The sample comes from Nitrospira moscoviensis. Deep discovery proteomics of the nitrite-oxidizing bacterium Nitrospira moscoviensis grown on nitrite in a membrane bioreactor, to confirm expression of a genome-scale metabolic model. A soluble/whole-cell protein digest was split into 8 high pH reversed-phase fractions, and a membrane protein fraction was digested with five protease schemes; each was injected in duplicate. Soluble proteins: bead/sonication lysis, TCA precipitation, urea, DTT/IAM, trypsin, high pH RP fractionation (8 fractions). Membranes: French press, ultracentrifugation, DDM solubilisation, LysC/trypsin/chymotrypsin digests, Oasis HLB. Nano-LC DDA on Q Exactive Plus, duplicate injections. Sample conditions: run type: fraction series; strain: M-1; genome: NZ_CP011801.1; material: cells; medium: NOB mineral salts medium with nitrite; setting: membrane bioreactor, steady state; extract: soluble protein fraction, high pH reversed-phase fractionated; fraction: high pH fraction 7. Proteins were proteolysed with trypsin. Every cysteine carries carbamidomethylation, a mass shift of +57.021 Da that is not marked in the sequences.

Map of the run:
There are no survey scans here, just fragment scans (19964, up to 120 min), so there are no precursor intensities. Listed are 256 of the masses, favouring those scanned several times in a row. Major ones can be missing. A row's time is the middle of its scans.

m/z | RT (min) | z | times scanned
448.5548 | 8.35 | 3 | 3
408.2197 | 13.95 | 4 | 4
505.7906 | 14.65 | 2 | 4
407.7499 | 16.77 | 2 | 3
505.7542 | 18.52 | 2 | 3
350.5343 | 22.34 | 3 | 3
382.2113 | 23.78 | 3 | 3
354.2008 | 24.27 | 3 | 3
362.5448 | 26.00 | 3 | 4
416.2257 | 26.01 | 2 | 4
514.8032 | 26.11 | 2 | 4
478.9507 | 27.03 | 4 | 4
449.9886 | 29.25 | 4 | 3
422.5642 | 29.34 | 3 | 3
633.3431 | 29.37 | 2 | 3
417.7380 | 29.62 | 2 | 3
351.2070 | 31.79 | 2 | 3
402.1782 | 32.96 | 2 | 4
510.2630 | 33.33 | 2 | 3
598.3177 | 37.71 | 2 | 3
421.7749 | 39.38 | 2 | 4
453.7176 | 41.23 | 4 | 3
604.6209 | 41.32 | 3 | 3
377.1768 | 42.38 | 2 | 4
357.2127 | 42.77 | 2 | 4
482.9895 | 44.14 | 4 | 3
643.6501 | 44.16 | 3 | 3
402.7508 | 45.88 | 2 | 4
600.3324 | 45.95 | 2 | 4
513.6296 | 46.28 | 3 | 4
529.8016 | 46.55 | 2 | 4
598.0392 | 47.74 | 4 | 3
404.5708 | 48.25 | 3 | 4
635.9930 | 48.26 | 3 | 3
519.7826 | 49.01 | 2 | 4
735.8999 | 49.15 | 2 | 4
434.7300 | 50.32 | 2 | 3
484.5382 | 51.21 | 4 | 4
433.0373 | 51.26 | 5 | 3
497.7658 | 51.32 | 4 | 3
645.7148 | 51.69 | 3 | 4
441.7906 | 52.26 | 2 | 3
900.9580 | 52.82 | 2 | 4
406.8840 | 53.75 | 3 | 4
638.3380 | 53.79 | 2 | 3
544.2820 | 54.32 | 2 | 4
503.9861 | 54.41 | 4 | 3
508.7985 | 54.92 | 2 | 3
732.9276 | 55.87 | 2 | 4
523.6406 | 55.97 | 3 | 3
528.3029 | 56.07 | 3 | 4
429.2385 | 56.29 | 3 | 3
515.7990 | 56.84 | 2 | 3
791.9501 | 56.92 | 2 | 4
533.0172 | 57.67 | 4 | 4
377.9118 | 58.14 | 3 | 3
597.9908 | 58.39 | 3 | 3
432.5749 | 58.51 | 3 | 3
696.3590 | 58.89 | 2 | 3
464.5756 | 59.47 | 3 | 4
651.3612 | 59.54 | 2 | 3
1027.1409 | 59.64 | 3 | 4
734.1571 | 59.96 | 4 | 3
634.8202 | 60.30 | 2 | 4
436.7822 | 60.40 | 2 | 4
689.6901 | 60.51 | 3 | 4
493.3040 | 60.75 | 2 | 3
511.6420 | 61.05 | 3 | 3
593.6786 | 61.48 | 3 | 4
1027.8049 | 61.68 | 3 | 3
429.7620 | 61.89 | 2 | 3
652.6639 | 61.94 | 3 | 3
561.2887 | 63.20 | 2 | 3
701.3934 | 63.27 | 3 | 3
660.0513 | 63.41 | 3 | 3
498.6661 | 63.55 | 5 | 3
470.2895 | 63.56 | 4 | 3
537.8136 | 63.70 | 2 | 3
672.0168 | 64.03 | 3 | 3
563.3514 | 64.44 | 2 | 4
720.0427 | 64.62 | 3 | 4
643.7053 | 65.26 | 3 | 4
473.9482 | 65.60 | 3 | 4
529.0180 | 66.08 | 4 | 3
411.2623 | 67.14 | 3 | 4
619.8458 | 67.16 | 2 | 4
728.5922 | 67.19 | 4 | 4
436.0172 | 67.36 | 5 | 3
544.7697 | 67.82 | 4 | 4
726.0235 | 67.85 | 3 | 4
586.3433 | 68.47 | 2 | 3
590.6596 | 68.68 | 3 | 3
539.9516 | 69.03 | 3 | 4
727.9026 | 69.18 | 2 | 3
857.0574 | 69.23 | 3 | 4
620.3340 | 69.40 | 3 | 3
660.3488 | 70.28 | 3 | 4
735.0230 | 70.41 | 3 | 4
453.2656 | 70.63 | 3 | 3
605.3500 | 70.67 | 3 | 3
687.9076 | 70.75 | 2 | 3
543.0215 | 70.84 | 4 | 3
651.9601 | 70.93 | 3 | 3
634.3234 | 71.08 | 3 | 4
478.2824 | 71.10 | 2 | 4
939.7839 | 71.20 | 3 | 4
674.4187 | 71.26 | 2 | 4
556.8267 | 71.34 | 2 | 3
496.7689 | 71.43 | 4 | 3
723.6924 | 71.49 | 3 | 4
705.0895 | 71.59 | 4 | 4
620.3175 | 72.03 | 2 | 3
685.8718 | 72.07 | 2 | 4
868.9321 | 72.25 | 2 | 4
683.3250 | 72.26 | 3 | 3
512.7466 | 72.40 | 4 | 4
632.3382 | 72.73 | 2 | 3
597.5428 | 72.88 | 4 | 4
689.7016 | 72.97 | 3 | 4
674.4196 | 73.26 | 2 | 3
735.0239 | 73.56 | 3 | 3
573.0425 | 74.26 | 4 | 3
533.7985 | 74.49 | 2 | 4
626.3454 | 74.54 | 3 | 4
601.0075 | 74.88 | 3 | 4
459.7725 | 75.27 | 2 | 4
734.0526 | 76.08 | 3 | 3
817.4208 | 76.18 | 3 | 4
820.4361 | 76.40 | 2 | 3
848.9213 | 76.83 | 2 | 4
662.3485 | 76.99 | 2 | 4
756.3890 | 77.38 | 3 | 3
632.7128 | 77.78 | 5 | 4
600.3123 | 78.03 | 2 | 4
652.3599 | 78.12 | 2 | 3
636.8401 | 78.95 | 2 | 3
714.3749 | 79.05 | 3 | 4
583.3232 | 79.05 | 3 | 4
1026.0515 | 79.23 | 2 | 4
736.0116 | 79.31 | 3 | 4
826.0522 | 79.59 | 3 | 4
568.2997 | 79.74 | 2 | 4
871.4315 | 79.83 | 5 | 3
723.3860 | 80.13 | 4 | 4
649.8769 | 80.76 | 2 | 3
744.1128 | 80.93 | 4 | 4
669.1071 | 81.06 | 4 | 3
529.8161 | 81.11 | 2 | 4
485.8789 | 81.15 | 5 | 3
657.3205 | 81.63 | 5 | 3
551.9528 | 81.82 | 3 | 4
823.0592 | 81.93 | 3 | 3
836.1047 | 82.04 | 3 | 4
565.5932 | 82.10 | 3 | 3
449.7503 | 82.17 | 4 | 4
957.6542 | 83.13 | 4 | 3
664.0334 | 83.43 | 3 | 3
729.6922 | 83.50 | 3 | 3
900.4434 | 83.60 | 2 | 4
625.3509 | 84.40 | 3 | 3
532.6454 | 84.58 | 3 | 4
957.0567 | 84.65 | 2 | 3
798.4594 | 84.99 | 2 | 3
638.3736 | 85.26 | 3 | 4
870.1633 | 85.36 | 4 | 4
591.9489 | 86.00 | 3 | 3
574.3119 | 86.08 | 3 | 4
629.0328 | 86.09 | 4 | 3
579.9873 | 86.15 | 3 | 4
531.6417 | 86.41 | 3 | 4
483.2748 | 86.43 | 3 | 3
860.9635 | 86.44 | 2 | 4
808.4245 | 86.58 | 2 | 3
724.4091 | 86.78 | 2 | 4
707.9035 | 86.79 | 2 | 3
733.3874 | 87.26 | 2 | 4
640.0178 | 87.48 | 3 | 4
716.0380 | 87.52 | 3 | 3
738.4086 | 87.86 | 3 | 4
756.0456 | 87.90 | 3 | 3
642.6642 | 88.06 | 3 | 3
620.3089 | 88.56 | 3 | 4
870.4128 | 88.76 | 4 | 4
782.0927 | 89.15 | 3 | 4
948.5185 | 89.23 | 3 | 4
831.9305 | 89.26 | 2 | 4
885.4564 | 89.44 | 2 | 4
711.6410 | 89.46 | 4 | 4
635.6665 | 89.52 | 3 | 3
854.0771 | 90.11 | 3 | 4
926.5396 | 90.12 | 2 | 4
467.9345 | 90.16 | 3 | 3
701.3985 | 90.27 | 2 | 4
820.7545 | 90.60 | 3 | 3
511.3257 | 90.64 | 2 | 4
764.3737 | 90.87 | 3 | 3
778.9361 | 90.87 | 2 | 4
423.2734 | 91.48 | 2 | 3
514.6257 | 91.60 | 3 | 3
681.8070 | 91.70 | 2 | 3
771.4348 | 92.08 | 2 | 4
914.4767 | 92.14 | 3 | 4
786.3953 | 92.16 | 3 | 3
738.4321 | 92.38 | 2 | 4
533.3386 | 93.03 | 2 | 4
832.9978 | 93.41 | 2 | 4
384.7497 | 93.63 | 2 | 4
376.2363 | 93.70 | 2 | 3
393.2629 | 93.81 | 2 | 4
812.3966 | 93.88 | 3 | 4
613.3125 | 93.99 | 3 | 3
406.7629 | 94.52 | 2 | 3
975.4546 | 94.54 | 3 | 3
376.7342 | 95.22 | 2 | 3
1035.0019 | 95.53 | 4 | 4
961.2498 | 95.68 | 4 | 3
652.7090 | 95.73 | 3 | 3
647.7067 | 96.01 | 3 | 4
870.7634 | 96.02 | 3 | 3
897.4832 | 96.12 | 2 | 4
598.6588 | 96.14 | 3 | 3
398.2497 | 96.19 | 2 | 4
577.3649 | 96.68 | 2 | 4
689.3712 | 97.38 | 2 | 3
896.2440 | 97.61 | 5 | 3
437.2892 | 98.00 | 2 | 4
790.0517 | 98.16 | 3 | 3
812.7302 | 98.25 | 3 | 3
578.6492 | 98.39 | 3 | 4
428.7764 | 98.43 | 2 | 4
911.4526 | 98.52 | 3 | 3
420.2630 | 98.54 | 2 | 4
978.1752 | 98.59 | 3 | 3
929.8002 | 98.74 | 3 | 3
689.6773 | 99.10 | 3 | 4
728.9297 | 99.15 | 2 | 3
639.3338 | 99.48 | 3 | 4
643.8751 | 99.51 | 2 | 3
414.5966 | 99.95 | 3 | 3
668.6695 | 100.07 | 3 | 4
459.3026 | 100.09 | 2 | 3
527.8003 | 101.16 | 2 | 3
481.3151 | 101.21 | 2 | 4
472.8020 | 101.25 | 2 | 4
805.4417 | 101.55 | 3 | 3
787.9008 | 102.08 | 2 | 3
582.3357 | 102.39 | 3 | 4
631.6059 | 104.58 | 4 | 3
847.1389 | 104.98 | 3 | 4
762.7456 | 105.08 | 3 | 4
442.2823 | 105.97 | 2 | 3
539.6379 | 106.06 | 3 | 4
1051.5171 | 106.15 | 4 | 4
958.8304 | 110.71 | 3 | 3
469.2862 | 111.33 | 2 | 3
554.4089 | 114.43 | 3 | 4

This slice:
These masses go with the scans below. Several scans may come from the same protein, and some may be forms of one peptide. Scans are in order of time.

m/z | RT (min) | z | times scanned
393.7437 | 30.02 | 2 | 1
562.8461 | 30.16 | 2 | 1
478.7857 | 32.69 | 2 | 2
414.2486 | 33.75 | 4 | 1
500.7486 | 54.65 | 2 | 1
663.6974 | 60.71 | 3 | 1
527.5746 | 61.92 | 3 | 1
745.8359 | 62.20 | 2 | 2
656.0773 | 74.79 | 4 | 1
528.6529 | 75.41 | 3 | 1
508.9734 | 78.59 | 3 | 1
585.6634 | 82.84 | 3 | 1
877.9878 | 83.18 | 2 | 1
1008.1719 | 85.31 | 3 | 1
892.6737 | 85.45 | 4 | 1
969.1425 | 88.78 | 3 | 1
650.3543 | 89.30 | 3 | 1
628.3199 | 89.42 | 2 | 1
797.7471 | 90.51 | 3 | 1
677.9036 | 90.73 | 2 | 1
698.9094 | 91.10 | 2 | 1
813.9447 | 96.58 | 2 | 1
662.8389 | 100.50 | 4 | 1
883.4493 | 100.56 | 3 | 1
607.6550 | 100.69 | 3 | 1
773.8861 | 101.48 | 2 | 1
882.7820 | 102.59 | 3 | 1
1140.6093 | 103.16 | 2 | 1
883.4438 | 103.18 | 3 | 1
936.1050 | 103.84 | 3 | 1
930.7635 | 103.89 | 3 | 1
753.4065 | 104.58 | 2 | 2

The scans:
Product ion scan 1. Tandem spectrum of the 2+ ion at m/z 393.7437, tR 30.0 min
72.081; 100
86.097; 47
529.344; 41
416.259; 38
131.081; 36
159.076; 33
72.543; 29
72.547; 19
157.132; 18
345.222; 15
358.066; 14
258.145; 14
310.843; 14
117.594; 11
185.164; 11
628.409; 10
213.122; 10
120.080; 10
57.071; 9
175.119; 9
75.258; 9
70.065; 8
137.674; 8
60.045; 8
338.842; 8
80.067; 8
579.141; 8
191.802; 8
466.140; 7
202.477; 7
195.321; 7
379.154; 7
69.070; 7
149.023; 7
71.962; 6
Matched peaks: 175.119 y(1) +R; 345.222 y(3) +LG; 416.259 y(4) +A; 529.344 y(5) +L; 628.409 y(6) +V; 159.076 b(2) +SA; 258.145 b(3) +V; 60.045 a(1); 131.081 a(2); 72.081 V immonium; 86.097 L/I immonium
Sequences that fit:
1) SAVLALGR 99%

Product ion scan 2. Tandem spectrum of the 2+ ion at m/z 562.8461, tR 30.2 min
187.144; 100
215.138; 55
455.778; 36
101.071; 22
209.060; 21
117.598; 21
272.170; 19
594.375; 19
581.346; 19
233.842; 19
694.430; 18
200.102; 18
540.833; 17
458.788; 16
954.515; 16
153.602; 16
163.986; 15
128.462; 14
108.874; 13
Matched peaks: 272.170 y(2) +PR; 455.778 y(8)++; 215.138 b(2) +TL; 581.346 y(5)-NH3; 694.430 y(6)-NH3; 187.144 a(2); 200.102 internal AQ; 101.071 Q immonium
Sequences that fit:
1) TLAQLAVRPR 60%

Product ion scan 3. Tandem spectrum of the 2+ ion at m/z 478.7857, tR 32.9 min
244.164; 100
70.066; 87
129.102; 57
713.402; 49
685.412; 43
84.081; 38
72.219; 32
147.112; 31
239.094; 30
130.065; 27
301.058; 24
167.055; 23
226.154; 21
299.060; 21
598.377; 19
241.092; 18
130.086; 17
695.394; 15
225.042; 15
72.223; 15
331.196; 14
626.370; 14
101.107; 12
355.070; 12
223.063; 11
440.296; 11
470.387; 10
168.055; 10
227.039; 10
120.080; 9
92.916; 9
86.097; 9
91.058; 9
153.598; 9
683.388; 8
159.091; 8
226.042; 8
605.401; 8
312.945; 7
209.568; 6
Matched peaks: 147.112 y(1) +K; 244.164 y(2) +P; 331.196 y(3) +S; 440.296 b(4); 626.370 b(5) +W; 713.402 b(6) +S; 129.102 y(1)-H2O; 130.086 y(1)-NH3; 226.154 y(2)-H2O; 695.394 b(6)-H2O; 598.377 a(5); 685.412 a(6); 70.066 P immonium; 84.081 K-NH3 immonium; 86.097 L/I immonium; 101.107 K immonium; 159.091 W immonium
Sequences that fit:
1) RILGWSPK 99%

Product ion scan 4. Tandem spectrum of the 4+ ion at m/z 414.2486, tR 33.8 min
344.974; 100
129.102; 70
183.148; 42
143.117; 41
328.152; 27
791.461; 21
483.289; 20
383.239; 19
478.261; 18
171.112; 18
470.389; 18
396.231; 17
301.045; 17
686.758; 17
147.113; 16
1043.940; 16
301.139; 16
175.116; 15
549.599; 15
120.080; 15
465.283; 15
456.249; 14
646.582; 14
Matched peaks: 147.113 y(1) +K; 383.239 y(3) +HV; 791.461 y(7); 396.231 y(7)++; 483.289 b(5); 129.102 y(1)-H2O; 465.283 b(5)-H2O
Sequences that fit:
1) GKPISPIAVSLAHHVK 90%

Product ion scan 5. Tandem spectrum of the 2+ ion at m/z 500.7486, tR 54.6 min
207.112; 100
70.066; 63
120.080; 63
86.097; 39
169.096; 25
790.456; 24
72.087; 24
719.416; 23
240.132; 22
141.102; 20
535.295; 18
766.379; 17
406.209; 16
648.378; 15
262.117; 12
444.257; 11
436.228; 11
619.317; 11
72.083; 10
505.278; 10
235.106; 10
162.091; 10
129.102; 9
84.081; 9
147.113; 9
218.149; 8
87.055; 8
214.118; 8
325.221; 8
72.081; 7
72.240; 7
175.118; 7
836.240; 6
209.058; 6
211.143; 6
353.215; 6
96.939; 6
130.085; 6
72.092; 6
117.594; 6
Matched peaks: 147.113 y(1) +K; 218.149 y(2) +A; 406.209 y(4) +GM; 505.278 y(5) +V; 619.317 y(6) +N; 766.379 y(7) +F; 235.106 b(2) +SF; 129.102 y(1)-H2O; 130.085 y(1)-NH3; 207.112 a(2); 72.081 V immonium; 84.081 K-NH3 immonium; 87.055 N immonium; 120.080 F immonium
Sequences that fit:
1) SFFNVGMAK 99%
Another precursor seems to contribute: LPAALVFNR [z=2] - 175.118 y(1); 211.143 b(2); 353.215 b(4); 436.228 y(3); 535.295 y(4); 648.378 y(5); 719.416 y(6); 790.456 y(7)

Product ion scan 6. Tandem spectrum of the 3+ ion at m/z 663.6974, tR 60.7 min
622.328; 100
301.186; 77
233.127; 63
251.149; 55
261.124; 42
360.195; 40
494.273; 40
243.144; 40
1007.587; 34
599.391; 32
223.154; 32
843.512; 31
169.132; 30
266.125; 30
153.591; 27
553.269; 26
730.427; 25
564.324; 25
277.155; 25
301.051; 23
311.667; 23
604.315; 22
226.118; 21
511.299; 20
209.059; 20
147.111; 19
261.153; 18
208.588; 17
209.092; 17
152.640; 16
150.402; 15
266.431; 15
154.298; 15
Matched peaks: 147.111 y(1) +K; 599.391 y(5); 730.427 y(6) +M; 843.512 y(7) +L; 251.149 b(2) +HL; 494.273 b(5) +TAA; 622.328 b(6) +Q; 311.667 b(6)++; 360.195 b(7)++ +P; 604.315 b(6)-H2O; 223.154 a(2); 226.118 internal QP; 233.127 internal PY-CO; 243.144 internal NK; 261.124 internal PY; 277.155 internal YL
Sequences that fit:
1) HLTAAQPYVYLMLNKPK selected as M+2 99%

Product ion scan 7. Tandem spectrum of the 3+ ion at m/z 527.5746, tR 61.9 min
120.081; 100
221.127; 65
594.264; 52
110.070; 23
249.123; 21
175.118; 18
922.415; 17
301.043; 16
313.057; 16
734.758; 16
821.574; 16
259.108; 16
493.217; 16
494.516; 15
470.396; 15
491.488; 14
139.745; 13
Matched peaks: 175.118 y(1) +R; 493.217 y(4) +GCT; 594.264 y(5) +T; 249.123 b(2) +TF; 221.127 a(2); 120.081 F immonium
Sequences that fit:
1) TFFQSFTQTGCTR 90%

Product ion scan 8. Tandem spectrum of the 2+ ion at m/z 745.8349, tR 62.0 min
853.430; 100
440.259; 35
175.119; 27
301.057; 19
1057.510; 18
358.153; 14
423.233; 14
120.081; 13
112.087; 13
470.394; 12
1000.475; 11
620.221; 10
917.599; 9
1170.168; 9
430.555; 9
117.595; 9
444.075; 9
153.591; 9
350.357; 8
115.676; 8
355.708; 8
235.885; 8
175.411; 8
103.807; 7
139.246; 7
Matched peaks: 175.119 y(1) +R; 440.259 y(4) +PPA; 853.430 y(8); 1057.510 y(10) +GF; 423.233 y(4)-NH3; 620.221 b(7)-H2O; 112.087 R-NH3 immonium; 120.081 F immonium
Sequences that fit:
1) GMGGMGFPGMQPPAR 90%

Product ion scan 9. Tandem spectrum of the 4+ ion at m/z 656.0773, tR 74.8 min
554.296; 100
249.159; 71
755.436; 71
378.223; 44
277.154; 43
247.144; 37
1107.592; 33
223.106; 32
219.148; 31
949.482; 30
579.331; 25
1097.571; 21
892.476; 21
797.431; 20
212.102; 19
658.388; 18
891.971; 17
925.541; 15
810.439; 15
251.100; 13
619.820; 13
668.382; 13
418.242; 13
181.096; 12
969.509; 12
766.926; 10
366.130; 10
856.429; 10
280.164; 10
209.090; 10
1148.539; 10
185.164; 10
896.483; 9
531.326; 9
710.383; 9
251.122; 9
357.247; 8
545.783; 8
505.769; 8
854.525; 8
Matched peaks: none made
Sequences that fit: no confident match

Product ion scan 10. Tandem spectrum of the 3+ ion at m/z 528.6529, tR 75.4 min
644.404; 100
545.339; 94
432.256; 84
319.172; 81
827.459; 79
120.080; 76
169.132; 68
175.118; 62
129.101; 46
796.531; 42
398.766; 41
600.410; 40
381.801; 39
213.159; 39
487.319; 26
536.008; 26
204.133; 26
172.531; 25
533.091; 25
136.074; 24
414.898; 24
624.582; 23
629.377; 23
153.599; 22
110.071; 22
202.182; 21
Matched peaks: 175.118 y(1) +R; 319.172 y(3) +GS; 432.256 y(4) +L; 545.339 y(5) +L; 644.404 y(6) +V; 827.459 b(8); 213.159 internal IV
Sequences that fit:
1) TKLQAGDIIVLLGSR 90%

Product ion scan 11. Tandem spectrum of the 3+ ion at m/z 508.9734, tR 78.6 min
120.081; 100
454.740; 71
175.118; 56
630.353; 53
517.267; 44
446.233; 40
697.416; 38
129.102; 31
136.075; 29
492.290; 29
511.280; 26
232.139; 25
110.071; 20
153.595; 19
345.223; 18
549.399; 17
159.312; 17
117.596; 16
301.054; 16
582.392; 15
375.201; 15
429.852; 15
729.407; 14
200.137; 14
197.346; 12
Matched peaks: 175.118 y(1) +R; 375.201 y(3) +AE; 446.233 y(4) +A; 517.267 y(5) +A; 630.353 y(6) +I; 729.407 y(7) +V; 582.392 b(6); 697.416 b(7) +D
Sequences that fit:
1) KLVGLADVVIAAAER 99%

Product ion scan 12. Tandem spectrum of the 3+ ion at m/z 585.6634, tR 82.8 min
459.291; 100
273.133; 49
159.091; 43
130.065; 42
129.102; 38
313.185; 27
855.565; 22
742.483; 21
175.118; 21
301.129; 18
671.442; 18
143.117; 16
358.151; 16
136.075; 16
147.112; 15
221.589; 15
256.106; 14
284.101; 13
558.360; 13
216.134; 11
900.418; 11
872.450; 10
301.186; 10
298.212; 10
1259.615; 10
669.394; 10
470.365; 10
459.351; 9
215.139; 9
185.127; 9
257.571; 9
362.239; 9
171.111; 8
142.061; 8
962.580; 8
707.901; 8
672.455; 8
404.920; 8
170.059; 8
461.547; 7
Matched peaks: 147.112 y(1) +K; 362.239 y(3) +SK; 459.291 y(4) +P; 558.360 y(5) +V; 671.442 y(6) +L; 742.483 y(7) +A; 855.565 y(8) +L; 301.129 b(2) +NW; 358.151 b(3) +G; 900.418 b(9); 129.102 y(1)-H2O; 284.101 b(2)-NH3; 273.133 a(2); 143.117 internal GL-CO; 171.111 internal GL; 185.127 internal LA; 216.134 internal SK; 298.212 internal ILA; 313.185 internal PSK; 159.091 W immonium
Sequences that fit:
1) NWGLGSDGILALVPSKK 99%

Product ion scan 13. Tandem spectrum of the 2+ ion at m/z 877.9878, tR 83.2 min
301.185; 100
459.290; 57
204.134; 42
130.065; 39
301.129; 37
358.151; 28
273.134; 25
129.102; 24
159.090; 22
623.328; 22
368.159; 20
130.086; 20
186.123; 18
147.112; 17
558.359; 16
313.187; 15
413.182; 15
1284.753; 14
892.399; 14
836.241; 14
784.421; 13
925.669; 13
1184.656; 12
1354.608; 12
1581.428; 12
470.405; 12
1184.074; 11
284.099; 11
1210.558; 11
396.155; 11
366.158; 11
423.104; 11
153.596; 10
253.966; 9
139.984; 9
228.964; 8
Same neutral mass as scan 12, in a different charge state and at about the same time. Recurring here: that scan's b(2), b(3), y(1), y(4) and y(5).
Matched peaks: 147.112 y(1) +K; 459.290 y(4) +PSK; 558.359 y(5) +V; 1284.753 y(13); 301.129 b(2) +NW; 358.151 b(3) +G; 129.102 y(1)-H2O; 130.086 y(1)-NH3; 284.099 b(2)-NH3; 273.134 a(2); 313.187 internal PSK; 159.090 W immonium
Sequences that fit:
1) NWGLGSDGILALVPSKK 90%

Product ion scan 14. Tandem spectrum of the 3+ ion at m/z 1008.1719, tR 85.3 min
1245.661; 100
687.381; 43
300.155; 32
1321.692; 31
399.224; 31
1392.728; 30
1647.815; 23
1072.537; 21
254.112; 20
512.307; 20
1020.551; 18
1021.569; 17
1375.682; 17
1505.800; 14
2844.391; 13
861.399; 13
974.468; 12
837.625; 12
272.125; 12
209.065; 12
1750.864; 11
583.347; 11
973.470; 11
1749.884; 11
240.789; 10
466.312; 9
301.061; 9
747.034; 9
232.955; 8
Matched peaks: 1020.551 y(8); 1245.661 y(10) +PQ; 1647.815 y(14); 973.470 b(8); 1072.537 b(9) +V; 1375.682 b(12) +TTT; 300.155 internal TTP; 974.468 b(8) iso1
Sequences that fit:
1) MENTRVEIVTTTPSSMPQGYVIQVWR 60%

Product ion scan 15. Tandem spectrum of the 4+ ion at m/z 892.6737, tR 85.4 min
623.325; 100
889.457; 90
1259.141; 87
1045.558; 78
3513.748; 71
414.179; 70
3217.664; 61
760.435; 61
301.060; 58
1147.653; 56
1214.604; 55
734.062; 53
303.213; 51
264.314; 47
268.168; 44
Matched peaks: 303.213 y(2) +RK; 760.435 y(6); 1045.558 y(9) +ADV; 1259.141 y(22)++; 414.179 internal PGMQ
Sequences that fit:
1) GMGGMGFPGMQPPAREEGVTYLCVADVQITDRK 60%

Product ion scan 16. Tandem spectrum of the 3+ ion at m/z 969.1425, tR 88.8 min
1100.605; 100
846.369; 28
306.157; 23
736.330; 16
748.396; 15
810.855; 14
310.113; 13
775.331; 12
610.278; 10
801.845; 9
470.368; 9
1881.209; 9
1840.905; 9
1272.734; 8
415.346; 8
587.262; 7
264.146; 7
Matched peaks: none made
Sequences that fit: unknown

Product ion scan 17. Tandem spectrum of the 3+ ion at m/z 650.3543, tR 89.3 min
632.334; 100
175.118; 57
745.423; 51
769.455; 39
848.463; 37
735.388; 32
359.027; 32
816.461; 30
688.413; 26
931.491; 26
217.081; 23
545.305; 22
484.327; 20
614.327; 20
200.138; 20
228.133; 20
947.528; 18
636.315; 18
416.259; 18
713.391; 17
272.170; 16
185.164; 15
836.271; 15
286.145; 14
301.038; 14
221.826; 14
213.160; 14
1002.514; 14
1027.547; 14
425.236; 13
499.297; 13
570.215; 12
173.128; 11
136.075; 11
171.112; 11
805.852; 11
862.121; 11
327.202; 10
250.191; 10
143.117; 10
Matched peaks: 175.118 y(1) +R; 416.259 y(3) +LQ; 545.305 y(4) +E; 632.334 y(5) +S; 745.423 y(6) +L; 816.461 y(7) +A; 931.491 y(8) +D; 1002.514 y(9) +A; 636.315 b(5); 735.388 b(6) +V; 848.463 b(7) +L; 947.528 b(8) +V; 614.327 y(5)-H2O; 143.117 internal VA-CO; 171.112 internal VA; 185.164 internal VL-CO; 213.160 internal VL; 217.081 internal SE
Sequences that fit:
1) KFMQTVLVADALSELQR 99%

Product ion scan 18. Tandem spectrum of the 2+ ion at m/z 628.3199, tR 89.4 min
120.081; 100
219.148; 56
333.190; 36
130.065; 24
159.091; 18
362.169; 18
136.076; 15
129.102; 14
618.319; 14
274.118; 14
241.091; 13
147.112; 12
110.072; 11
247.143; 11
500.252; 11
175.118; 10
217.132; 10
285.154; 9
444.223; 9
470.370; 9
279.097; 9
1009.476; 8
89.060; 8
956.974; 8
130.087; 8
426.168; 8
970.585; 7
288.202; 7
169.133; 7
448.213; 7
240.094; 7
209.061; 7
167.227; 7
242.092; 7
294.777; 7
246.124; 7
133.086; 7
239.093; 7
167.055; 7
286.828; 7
Matched peaks: 147.112 y(1) +K; 333.190 y(2) +W; 448.213 y(3) +D; 618.319 y(5) +GL; 247.143 b(2) +VF; 362.169 b(3) +D; 129.102 y(1)-H2O; 130.087 y(1)-NH3; 219.148 a(2); 279.097 internal DY; 120.081 F immonium; 136.076 Y immonium; 159.091 W immonium
Sequences that fit:
1) VFDYLGLDWK 99%

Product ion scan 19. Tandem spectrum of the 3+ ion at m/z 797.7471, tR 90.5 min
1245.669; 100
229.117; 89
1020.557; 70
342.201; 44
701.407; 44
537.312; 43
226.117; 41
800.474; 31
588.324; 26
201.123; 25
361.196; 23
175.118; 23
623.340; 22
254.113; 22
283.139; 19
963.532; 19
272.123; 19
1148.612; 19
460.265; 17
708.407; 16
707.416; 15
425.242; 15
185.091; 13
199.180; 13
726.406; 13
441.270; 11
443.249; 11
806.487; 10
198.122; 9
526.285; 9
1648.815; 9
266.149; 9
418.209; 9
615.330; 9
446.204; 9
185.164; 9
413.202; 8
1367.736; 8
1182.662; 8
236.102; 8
Matched peaks: 175.118 y(1) +R; 361.196 y(2) +W; 460.265 y(3) +V; 588.324 y(4) +Q; 701.407 y(5) +I; 800.474 y(6) +V; 963.532 y(7) +Y; 1020.557 y(8) +G; 1148.612 y(9) +Q; 1245.669 y(10) +P; 623.340 y(10)++; 229.117 b(2) +VE; 342.201 b(3) +I; 441.270 b(4) +V; 726.406 b(7)-H2O; 201.123 a(2); 185.091 internal PS; 198.122 internal PQ-CO; 226.117 internal PQ; 254.113 internal PSS-H2O; 272.123 internal PSS; 283.139 internal PQG; 443.249 internal EIVT; 446.204 internal PQGY
Sequences that fit:
1) VEIVTTTPSSMPQGYVIQVWR 99%

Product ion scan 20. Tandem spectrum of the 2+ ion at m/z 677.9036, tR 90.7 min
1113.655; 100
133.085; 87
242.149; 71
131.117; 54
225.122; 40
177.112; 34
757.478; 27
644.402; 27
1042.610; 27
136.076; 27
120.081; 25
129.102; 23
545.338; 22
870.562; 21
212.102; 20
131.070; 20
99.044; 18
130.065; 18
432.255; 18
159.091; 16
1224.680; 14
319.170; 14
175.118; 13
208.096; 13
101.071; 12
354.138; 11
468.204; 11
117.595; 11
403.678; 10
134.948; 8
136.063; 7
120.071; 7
Relative to scan 10, the neutral mass is about 229.14 Da lighter. Shared peaks include scan 10's y(1), y(3), y(4), y(5) and y(6).
Matched peaks: 175.118 y(1) +R; 319.170 y(3) +GS; 432.255 y(4) +L; 545.338 y(5) +L; 644.402 y(6) +V; 757.478 y(7) +I; 870.562 y(8) +I; 1042.610 y(10) +GD; 1113.655 y(11) +A; 242.149 b(2) +LQ; 1224.680 y(12)-NH3; 225.122 b(2)-NH3; 468.204 b(5)-NH3; 101.071 Q immonium
Sequences that fit:
1) LQAGDIIVLLGSR 99%

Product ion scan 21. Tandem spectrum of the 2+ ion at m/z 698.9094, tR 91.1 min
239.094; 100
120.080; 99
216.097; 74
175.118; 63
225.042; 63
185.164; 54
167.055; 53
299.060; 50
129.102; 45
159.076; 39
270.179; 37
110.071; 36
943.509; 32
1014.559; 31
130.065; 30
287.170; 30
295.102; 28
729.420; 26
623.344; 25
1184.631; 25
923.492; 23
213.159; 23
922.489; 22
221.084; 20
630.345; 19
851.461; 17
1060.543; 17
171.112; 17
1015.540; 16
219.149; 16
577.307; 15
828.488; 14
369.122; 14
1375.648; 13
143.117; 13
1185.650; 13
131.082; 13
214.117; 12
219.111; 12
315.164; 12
Against scan 11, this peptide measures about 128.09 Da lighter. The peaks in common include that scan's y(1), y(6) and y(7).
Matched peaks: 175.118 y(1) +R; 630.345 y(6); 729.420 y(7) +V; 828.488 y(8) +V; 943.509 y(9) +D; 1014.559 y(10) +A; 213.159 b(2) +LV; 270.179 b(3) +G; 185.164 a(2); 214.117 internal AAA
Sequences that fit:
1) LVGLADVVIAAAER 99%
Another precursor seems to contribute: TGGVAAFIDAEHALDLTYAR [z=3] - 159.076 b(2); 216.097 b(3); 315.164 b(4); 623.344 y(5); 851.461 y(7); 922.489 y(8)

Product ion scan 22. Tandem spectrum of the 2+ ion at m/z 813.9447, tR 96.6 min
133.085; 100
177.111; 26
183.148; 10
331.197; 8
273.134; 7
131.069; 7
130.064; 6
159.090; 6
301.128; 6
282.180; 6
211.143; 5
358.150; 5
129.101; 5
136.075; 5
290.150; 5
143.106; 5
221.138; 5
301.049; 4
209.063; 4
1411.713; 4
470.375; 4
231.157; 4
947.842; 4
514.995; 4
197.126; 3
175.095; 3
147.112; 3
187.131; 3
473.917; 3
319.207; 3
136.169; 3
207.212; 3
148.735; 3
Matched peaks: 147.112 y(1) +K; 331.197 y(3) +PS; 301.128 b(2) +NW; 358.150 b(3) +G; 129.101 y(1)-H2O; 273.134 a(2); 159.090 W immonium
Sequences that fit:
1) NWGLGSDGILALVPSK 40%

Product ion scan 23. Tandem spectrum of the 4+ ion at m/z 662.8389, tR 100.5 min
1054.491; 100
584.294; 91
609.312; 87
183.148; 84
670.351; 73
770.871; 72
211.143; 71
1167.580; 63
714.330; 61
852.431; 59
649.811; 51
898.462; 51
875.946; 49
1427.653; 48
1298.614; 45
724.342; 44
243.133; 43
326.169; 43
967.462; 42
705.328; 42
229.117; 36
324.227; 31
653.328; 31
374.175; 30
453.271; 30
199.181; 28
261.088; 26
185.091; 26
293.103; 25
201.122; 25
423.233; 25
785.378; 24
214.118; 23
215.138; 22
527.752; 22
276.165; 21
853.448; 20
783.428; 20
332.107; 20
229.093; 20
Matched peaks: 276.165 y(2) +TR; 423.233 y(3) +F; 609.312 y(4) +W; 724.342 y(5) +D; 852.431 y(6) +K; 967.462 y(7) +D; 1054.491 y(8) +S; 527.752 y(8)++; 1167.580 y(9) +L; 584.294 y(9)++; 1298.614 y(10) +M; 649.811 y(10)++; 1427.653 y(11) +E; 714.330 y(11)++; 770.871 y(12)++ +I; 875.946 y(14)++ +PL; 670.351 b(6); 783.428 b(7) +I; 898.462 b(8) +D; 705.328 y(11)-H2O++; 653.328 b(6)-NH3; 183.148 internal PL-CO; 201.122 internal LS; 211.143 internal PL; 215.138 internal IE-CO; 229.093 internal NN; 229.117 internal ID; 243.133 internal IE; 261.088 internal EM; 324.227 internal PLI; 326.169 internal IDP; 374.175 internal IEM; 453.271 internal PLIE
Sequences that fit:
1) IKNNEAIDPLIEMLSDKDWFTR 99%

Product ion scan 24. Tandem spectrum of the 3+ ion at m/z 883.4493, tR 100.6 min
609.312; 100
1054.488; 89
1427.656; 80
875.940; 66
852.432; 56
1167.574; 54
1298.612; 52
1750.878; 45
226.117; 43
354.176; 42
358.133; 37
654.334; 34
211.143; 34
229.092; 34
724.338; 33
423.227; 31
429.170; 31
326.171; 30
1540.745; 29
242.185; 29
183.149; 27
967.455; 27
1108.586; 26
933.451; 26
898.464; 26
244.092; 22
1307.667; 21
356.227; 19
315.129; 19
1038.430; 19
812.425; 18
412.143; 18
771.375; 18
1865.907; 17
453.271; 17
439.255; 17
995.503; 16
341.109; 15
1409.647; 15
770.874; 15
The same neutral mass as scan 23, in a different charge state and at about the same time. Recurring here: that scan's y(6), y(7), y(8), y(9), y(10), y(11), y(12)++ and y(14)++.
Matched peaks: 423.227 y(3) +FTR; 609.312 y(4) +W; 724.338 y(5) +D; 852.432 y(6) +K; 967.455 y(7) +D; 1054.488 y(8) +S; 1167.574 y(9) +L; 1298.612 y(10) +M; 1427.656 y(11) +E; 1540.745 y(12) +I; 770.874 y(12)++; 1750.878 y(14) +PL; 875.940 y(14)++; 1865.907 y(15) +D; 933.451 y(15)++; 242.185 b(2) +IK; 356.227 b(3) +N; 898.464 b(8); 995.503 b(9) +P; 1108.586 b(10) +L; 1409.647 y(11)-H2O; 183.149 internal PL-CO; 211.143 internal PL; 229.092 internal NN; 244.092 internal NE; 315.129 internal NEA; 326.171 internal IDP; 358.133 internal NNE; 429.170 internal NNEA; 439.255 internal IDPL; 453.271 internal PLIE; 771.375 y(12)++ iso1
Sequences that fit:
1) IKNNEAIDPLIEMLSDKDWFTR 99%

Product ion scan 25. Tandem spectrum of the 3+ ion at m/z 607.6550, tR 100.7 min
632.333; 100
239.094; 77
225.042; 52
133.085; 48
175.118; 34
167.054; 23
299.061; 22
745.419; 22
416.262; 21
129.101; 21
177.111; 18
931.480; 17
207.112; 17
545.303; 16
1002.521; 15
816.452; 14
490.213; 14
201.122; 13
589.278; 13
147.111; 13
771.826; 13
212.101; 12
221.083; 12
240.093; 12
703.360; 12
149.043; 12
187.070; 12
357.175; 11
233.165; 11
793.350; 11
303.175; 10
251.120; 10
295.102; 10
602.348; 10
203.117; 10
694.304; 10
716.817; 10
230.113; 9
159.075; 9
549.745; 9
Relative to scan 17, the neutral mass is about 128.10 Da lighter. The peaks in common include scan 17's y(1), y(3), y(4), y(5), y(6), y(7), y(8) and y(9).
Matched peaks: 175.118 y(1) +R; 303.175 y(2) +Q; 416.262 y(3) +L; 545.303 y(4) +E; 632.333 y(5) +S; 745.419 y(6) +L; 816.452 y(7) +A; 931.480 y(8) +D; 1002.521 y(9) +A; 490.213 b(4)-H2O; 589.278 b(5)-H2O; 251.120 a(2); 357.175 internal VADA
Sequences that fit:
1) FMQTVLVADALSELQR 99%

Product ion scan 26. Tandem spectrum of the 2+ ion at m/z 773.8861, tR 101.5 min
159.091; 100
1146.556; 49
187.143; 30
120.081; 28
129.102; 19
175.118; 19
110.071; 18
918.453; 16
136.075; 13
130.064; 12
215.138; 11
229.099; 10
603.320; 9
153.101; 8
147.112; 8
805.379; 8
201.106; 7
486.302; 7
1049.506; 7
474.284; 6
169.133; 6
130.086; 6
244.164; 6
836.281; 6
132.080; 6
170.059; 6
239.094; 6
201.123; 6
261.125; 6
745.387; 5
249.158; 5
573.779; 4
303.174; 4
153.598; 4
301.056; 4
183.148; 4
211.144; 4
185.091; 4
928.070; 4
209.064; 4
Matched peaks: 175.118 y(1) +R; 474.284 y(3) +WL; 603.320 y(4) +E; 805.379 y(6) +SD; 918.453 y(7) +L; 1049.506 y(8) +M; 1146.556 y(9) +P; 573.779 y(9)++; 215.138 b(2) +TL; 187.143 a(2); 201.106 internal PM-CO; 201.123 internal LS; 229.099 internal PM; 159.091 W immonium
Sequences that fit:
1) TLWPMLSDEWLR 99%

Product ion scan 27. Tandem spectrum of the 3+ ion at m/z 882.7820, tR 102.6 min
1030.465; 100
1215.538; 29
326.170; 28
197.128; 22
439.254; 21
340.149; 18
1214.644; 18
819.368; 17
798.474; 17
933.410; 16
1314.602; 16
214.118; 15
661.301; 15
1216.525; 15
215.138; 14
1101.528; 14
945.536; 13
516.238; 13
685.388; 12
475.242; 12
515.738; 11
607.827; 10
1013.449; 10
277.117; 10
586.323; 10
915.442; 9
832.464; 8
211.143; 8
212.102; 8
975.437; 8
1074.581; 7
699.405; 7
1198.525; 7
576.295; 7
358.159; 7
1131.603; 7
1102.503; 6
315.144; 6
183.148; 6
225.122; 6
Matched peaks: 475.242 y(3) +WNR; 661.301 y(5) +GE; 819.368 y(7) +GT; 933.410 y(8) +N; 1030.465 y(9) +P; 515.738 y(9)++; 1215.538 y(11) +NA; 1314.602 y(12) +V; 211.143 b(2) +IP; 439.254 b(4) +LD; 699.405 b(6) +IF; 798.474 b(7) +V; 945.536 b(8) +F; 1074.581 b(9) +E; 1131.603 b(10) +G; 1013.449 y(9)-NH3; 1198.525 y(11)-NH3; 915.442 y(17)-H2O++; 1214.644 b(11)-H2O; 183.148 a(2); 212.102 internal PN; 214.118 internal VN; 277.117 internal FE; 326.170 internal PLD; 586.323 internal PLDIF; 685.388 internal PLDIFV; 516.238 y(9)++ iso1
Sequences that fit:
1) IPLDIFVFEGTVVNAPNGTGEWNR selected as M+1 98%

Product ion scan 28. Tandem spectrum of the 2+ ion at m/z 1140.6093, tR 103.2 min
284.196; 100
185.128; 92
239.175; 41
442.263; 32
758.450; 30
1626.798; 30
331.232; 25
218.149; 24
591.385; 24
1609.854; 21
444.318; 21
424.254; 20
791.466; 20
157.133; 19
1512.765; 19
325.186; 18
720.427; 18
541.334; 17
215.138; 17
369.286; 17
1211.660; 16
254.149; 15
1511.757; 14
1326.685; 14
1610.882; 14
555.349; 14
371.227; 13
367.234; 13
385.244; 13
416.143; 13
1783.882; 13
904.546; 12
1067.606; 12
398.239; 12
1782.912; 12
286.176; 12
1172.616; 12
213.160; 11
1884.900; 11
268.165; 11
Matched peaks: 218.149 y(2) +AK; 331.232 y(3) +L; 444.318 y(4) +L; 591.385 y(5) +F; 720.427 y(6) +E; 791.466 y(7) +A; 904.546 y(8) +L; 1067.606 y(9) +Y; 1211.660 y(11) +GS; 1326.685 y(12) +D; 1511.757 y(14) +GQ; 1626.798 y(15) +N(+0.98); 185.128 b(2) +IA; 284.196 b(3) +V; 555.349 b(6) +ITG; 157.133 a(2); 213.160 internal VI; 215.138 internal IT; 371.227 internal VITG; 385.244 internal AVIT; 416.143 internal N(+0.98)GQD; 1512.765 y(14) iso1
Sequences that fit:
1) IAVITGVN(+0.98)GQDGSYLAEFLLAK 95%

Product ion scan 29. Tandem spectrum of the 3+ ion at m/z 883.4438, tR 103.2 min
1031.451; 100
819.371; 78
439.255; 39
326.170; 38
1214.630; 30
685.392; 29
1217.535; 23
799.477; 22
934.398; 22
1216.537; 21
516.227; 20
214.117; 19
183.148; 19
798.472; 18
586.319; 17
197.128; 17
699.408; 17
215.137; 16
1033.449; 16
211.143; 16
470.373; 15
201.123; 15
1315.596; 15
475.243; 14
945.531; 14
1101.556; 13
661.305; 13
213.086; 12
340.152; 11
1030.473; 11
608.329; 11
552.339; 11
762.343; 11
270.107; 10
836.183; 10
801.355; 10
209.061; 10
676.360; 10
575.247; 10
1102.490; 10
Matched peaks: 475.243 y(3) +WNR; 661.305 y(5) +GE; 762.343 y(6) +T; 819.371 y(7) +G; 934.398 y(8) +N(+0.98); 1031.451 y(9) +P; 516.227 y(9)++; 1102.490 y(10) +A; 1216.537 y(11) +N; 1315.596 y(12) +V; 211.143 b(2) +IP; 439.255 b(4) +LD; 552.339 b(5) +I; 699.408 b(6) +F; 798.472 b(7) +V; 945.531 b(8) +F; 801.355 y(7)-H2O; 1214.630 b(11)-H2O; 183.148 a(2); 201.123 internal TV; 213.086 internal PN(+0.98); 214.117 internal VN; 270.107 internal PN(+0.98)G; 326.170 internal PLD; 586.319 internal PLDIF; 685.392 internal PLDIFV; 799.477 b(7) iso1; 1217.535 y(11) iso1
Sequences that fit:
1) IPLDIFVFEGTVVNAPN(+0.98)GTGEWNR selected as M+2 90%

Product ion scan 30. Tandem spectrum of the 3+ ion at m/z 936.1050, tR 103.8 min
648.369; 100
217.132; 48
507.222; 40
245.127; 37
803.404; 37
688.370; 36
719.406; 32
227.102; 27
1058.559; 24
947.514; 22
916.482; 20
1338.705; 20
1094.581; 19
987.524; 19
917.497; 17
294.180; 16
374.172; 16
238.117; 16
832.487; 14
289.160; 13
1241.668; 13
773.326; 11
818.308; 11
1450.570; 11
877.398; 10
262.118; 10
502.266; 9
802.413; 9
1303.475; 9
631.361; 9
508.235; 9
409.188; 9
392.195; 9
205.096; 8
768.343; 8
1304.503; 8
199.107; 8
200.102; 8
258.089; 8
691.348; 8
Matched peaks: 294.180 y(2) +FK; 648.369 y(6); 719.406 y(7) +A; 832.487 y(8) +L; 947.514 y(9) +D; 1094.581 y(10) +F; 1338.705 y(12) +PF; 258.089 b(3)-H2O; 374.172 internal PEF; 392.195 internal FPF; 502.266 internal PGTVF; 507.222 internal PFFD
Sequences that fit:
1) AGM(+15.99)PCLGCTEPEFPFFDLAPGTVFK selected as M+2 90%

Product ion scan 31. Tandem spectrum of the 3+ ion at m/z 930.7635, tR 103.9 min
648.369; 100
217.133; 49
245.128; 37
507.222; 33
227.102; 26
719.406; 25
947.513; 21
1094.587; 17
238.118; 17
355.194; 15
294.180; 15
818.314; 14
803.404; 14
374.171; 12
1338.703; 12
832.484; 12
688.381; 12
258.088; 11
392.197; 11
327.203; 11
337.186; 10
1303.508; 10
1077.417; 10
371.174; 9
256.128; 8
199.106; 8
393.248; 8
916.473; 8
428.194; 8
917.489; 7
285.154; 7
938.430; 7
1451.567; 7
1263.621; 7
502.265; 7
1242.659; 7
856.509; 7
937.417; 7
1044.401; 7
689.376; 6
Matched peaks: 294.180 y(2) +FK; 393.248 y(3) +V; 648.369 y(6) +PGT; 719.406 y(7) +A; 832.484 y(8) +L; 947.513 y(9) +D; 1094.587 y(10) +F; 1338.703 y(12) +PF; 1077.417 b(10); 1303.508 b(12) +PE; 238.118 internal PGT-H2O; 256.128 internal PGT; 355.194 internal PGTV; 371.174 internal PCL; 374.171 internal PEF; 392.197 internal FPF; 428.194 internal PCLG; 502.265 internal PGTVF; 507.222 internal PFFD
Sequences that fit:
1) AGMPCLGCTEPEFPFFDLAPGTVFK selected as M+2 90%

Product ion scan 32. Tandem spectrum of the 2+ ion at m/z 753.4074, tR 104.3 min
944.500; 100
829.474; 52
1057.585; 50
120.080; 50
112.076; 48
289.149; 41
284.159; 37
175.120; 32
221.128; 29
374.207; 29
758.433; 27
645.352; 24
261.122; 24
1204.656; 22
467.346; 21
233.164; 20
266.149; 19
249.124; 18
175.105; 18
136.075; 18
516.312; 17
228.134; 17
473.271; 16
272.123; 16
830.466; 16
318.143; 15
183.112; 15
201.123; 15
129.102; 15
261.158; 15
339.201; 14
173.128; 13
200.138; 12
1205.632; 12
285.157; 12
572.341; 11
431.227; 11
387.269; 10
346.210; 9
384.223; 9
Matched peaks: 175.120 y(1) +R; 387.269 y(3) +LV; 516.312 y(4) +E; 645.352 y(5) +E; 758.433 y(6) +I; 829.474 y(7) +A; 944.500 y(8) +D; 1057.585 y(9) +I; 1204.656 y(10) +F; 201.123 b(2) +LS; 183.112 b(2)-H2O; 284.159 b(3)-H2O; 431.227 b(4)-H2O; 173.128 a(2); 221.128 internal TF-CO; 233.164 internal FI-CO; 249.124 internal TF; 261.158 internal FI; 120.080 F immonium
Sequences that fit:
1) LSTFIDAIEELVR 90%

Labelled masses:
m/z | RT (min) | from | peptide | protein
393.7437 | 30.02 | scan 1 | SAVLALGR | HEAT repeat domain-containing protein (A0A0K2G9J4)
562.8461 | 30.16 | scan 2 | TLAQLAVRPR (uncertain) | Putative Glutathione-regulated potassium-efflux system (A0A0K2GJ47), if the peptide is right
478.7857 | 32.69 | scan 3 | RILGWSPK | MUR
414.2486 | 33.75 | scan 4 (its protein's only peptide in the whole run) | GKPISPIAVSLAHHVK | crtB (rests on one peptide)
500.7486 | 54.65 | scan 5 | SFFNVGMAK | top6A
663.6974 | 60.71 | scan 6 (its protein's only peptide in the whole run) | HLTAAQPYVYLMLNKPK selected as M+2 | rluB (rests on one peptide)
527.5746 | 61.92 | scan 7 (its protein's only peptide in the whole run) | TFFQSFTQTGCTR | hupS (rests on one peptide)
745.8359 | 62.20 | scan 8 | GMGGMGFPGMQPPAR | Putative Lipoprotein, TraT related (A0A0K2GJR9)
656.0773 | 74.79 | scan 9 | unknown | -
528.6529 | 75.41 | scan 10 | TKLQAGDIIVLLGSR | Putative Glutathione-regulated potassium-efflux system (A0A0K2GJ47)
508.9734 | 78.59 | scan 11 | KLVGLADVVIAAAER | top6A
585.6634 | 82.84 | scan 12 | NWGLGSDGILALVPSKK | dapF
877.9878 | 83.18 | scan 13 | NWGLGSDGILALVPSKK | dapF
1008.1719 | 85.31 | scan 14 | MENTRVEIVTTTPSSMPQGYVIQVWR (uncertain) | Uncharacterized protein (A0A0K2GEK4), if the peptide is right
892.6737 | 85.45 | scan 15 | GMGGMGFPGMQPPAREEGVTYLCVADVQITDRK (uncertain) | Putative Lipoprotein, TraT related (A0A0K2GJR9), if the peptide is right
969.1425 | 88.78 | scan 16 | unknown | -
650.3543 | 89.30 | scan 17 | KFMQTVLVADALSELQR | top6A
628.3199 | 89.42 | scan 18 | VFDYLGLDWK | MUR
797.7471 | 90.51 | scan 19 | VEIVTTTPSSMPQGYVIQVWR | Uncharacterized protein (A0A0K2GEK4)
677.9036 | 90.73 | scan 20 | LQAGDIIVLLGSR | Putative Glutathione-regulated potassium-efflux system (A0A0K2GJ47)
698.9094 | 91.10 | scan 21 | LVGLADVVIAAAER | top6A
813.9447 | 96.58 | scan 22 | NWGLGSDGILALVPSK (only a guess) | dapF, if the peptide is right
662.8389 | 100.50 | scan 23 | IKNNEAIDPLIEMLSDKDWFTR | HEAT repeat domain-containing protein (A0A0K2G9J4)
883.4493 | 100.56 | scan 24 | IKNNEAIDPLIEMLSDKDWFTR | HEAT repeat domain-containing protein (A0A0K2G9J4)
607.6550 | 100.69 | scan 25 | FMQTVLVADALSELQR | top6A
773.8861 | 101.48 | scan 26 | TLWPMLSDEWLR | Uncharacterized protein (A0A0K2G9D2)
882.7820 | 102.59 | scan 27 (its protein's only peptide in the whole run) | IPLDIFVFEGTVVNAPNGTGEWNR selected as M+1 | hupS (rests on one peptide)
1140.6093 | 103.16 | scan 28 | IAVITGVN(+0.98)GQDGSYLAEFLLAK | MUR
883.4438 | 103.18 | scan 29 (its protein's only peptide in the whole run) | IPLDIFVFEGTVVNAPN(+0.98)GTGEWNR selected as M+2 | hupS (rests on one peptide)
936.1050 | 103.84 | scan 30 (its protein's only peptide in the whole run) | AGM(+15.99)PCLGCTEPEFPFFDLAPGTVFK selected as M+2 | hupS (rests on one peptide)
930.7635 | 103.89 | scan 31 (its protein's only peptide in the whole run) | AGMPCLGCTEPEFPFFDLAPGTVFK selected as M+2 | hupS (rests on one peptide)
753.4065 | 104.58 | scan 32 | LSTFIDAIEELVR | Uncharacterized protein (A0A0K2G9D2)

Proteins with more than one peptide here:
- Scans 1, 23 and 24: 2 peptides of HEAT repeat domain-containing protein (NITMOv2_1179, A0A0K2G9J4). These scans cover residues 192-221 of its 274 residues.
- Scans 3, 18 and 28: 3 peptides of GDP-mannose 4,6-dehydratase (MUR, A0A0K2GG12). These scans cover residues 7-28, 267-276 and 303-310 of its 342 residues.
- Scans 5, 11, 17, 21 and 25: 5 peptides of Type 2 DNA topoisomerase 6 subunit A (top6A, A0A0K2GCU4). These scans cover residues 14-28 and 63-88 of its 367 residues.
- Scans 7, 27, 29, 30 and 31: 3 peptides of Putative NiFe hydrogenase small subunit (hupS, A0A088NA13). These scans cover residues 64-87, 193-205 and 254-278 of its 320 residues.
- Scans 10 and 20: 2 peptides of Putative Glutathione-regulated potassium-efflux system (NITMOv2_4520, A0A0K2GJ47). These scans cover residues 638-652 of its 666 residues. Scan 2 may belong here too.
- Scans 26 and 32: 2 peptides of Uncharacterized protein (NITMOv2_0781, A0A0K2G9D2). These scans cover residues 67-78 and 426-438 of its 470 residues.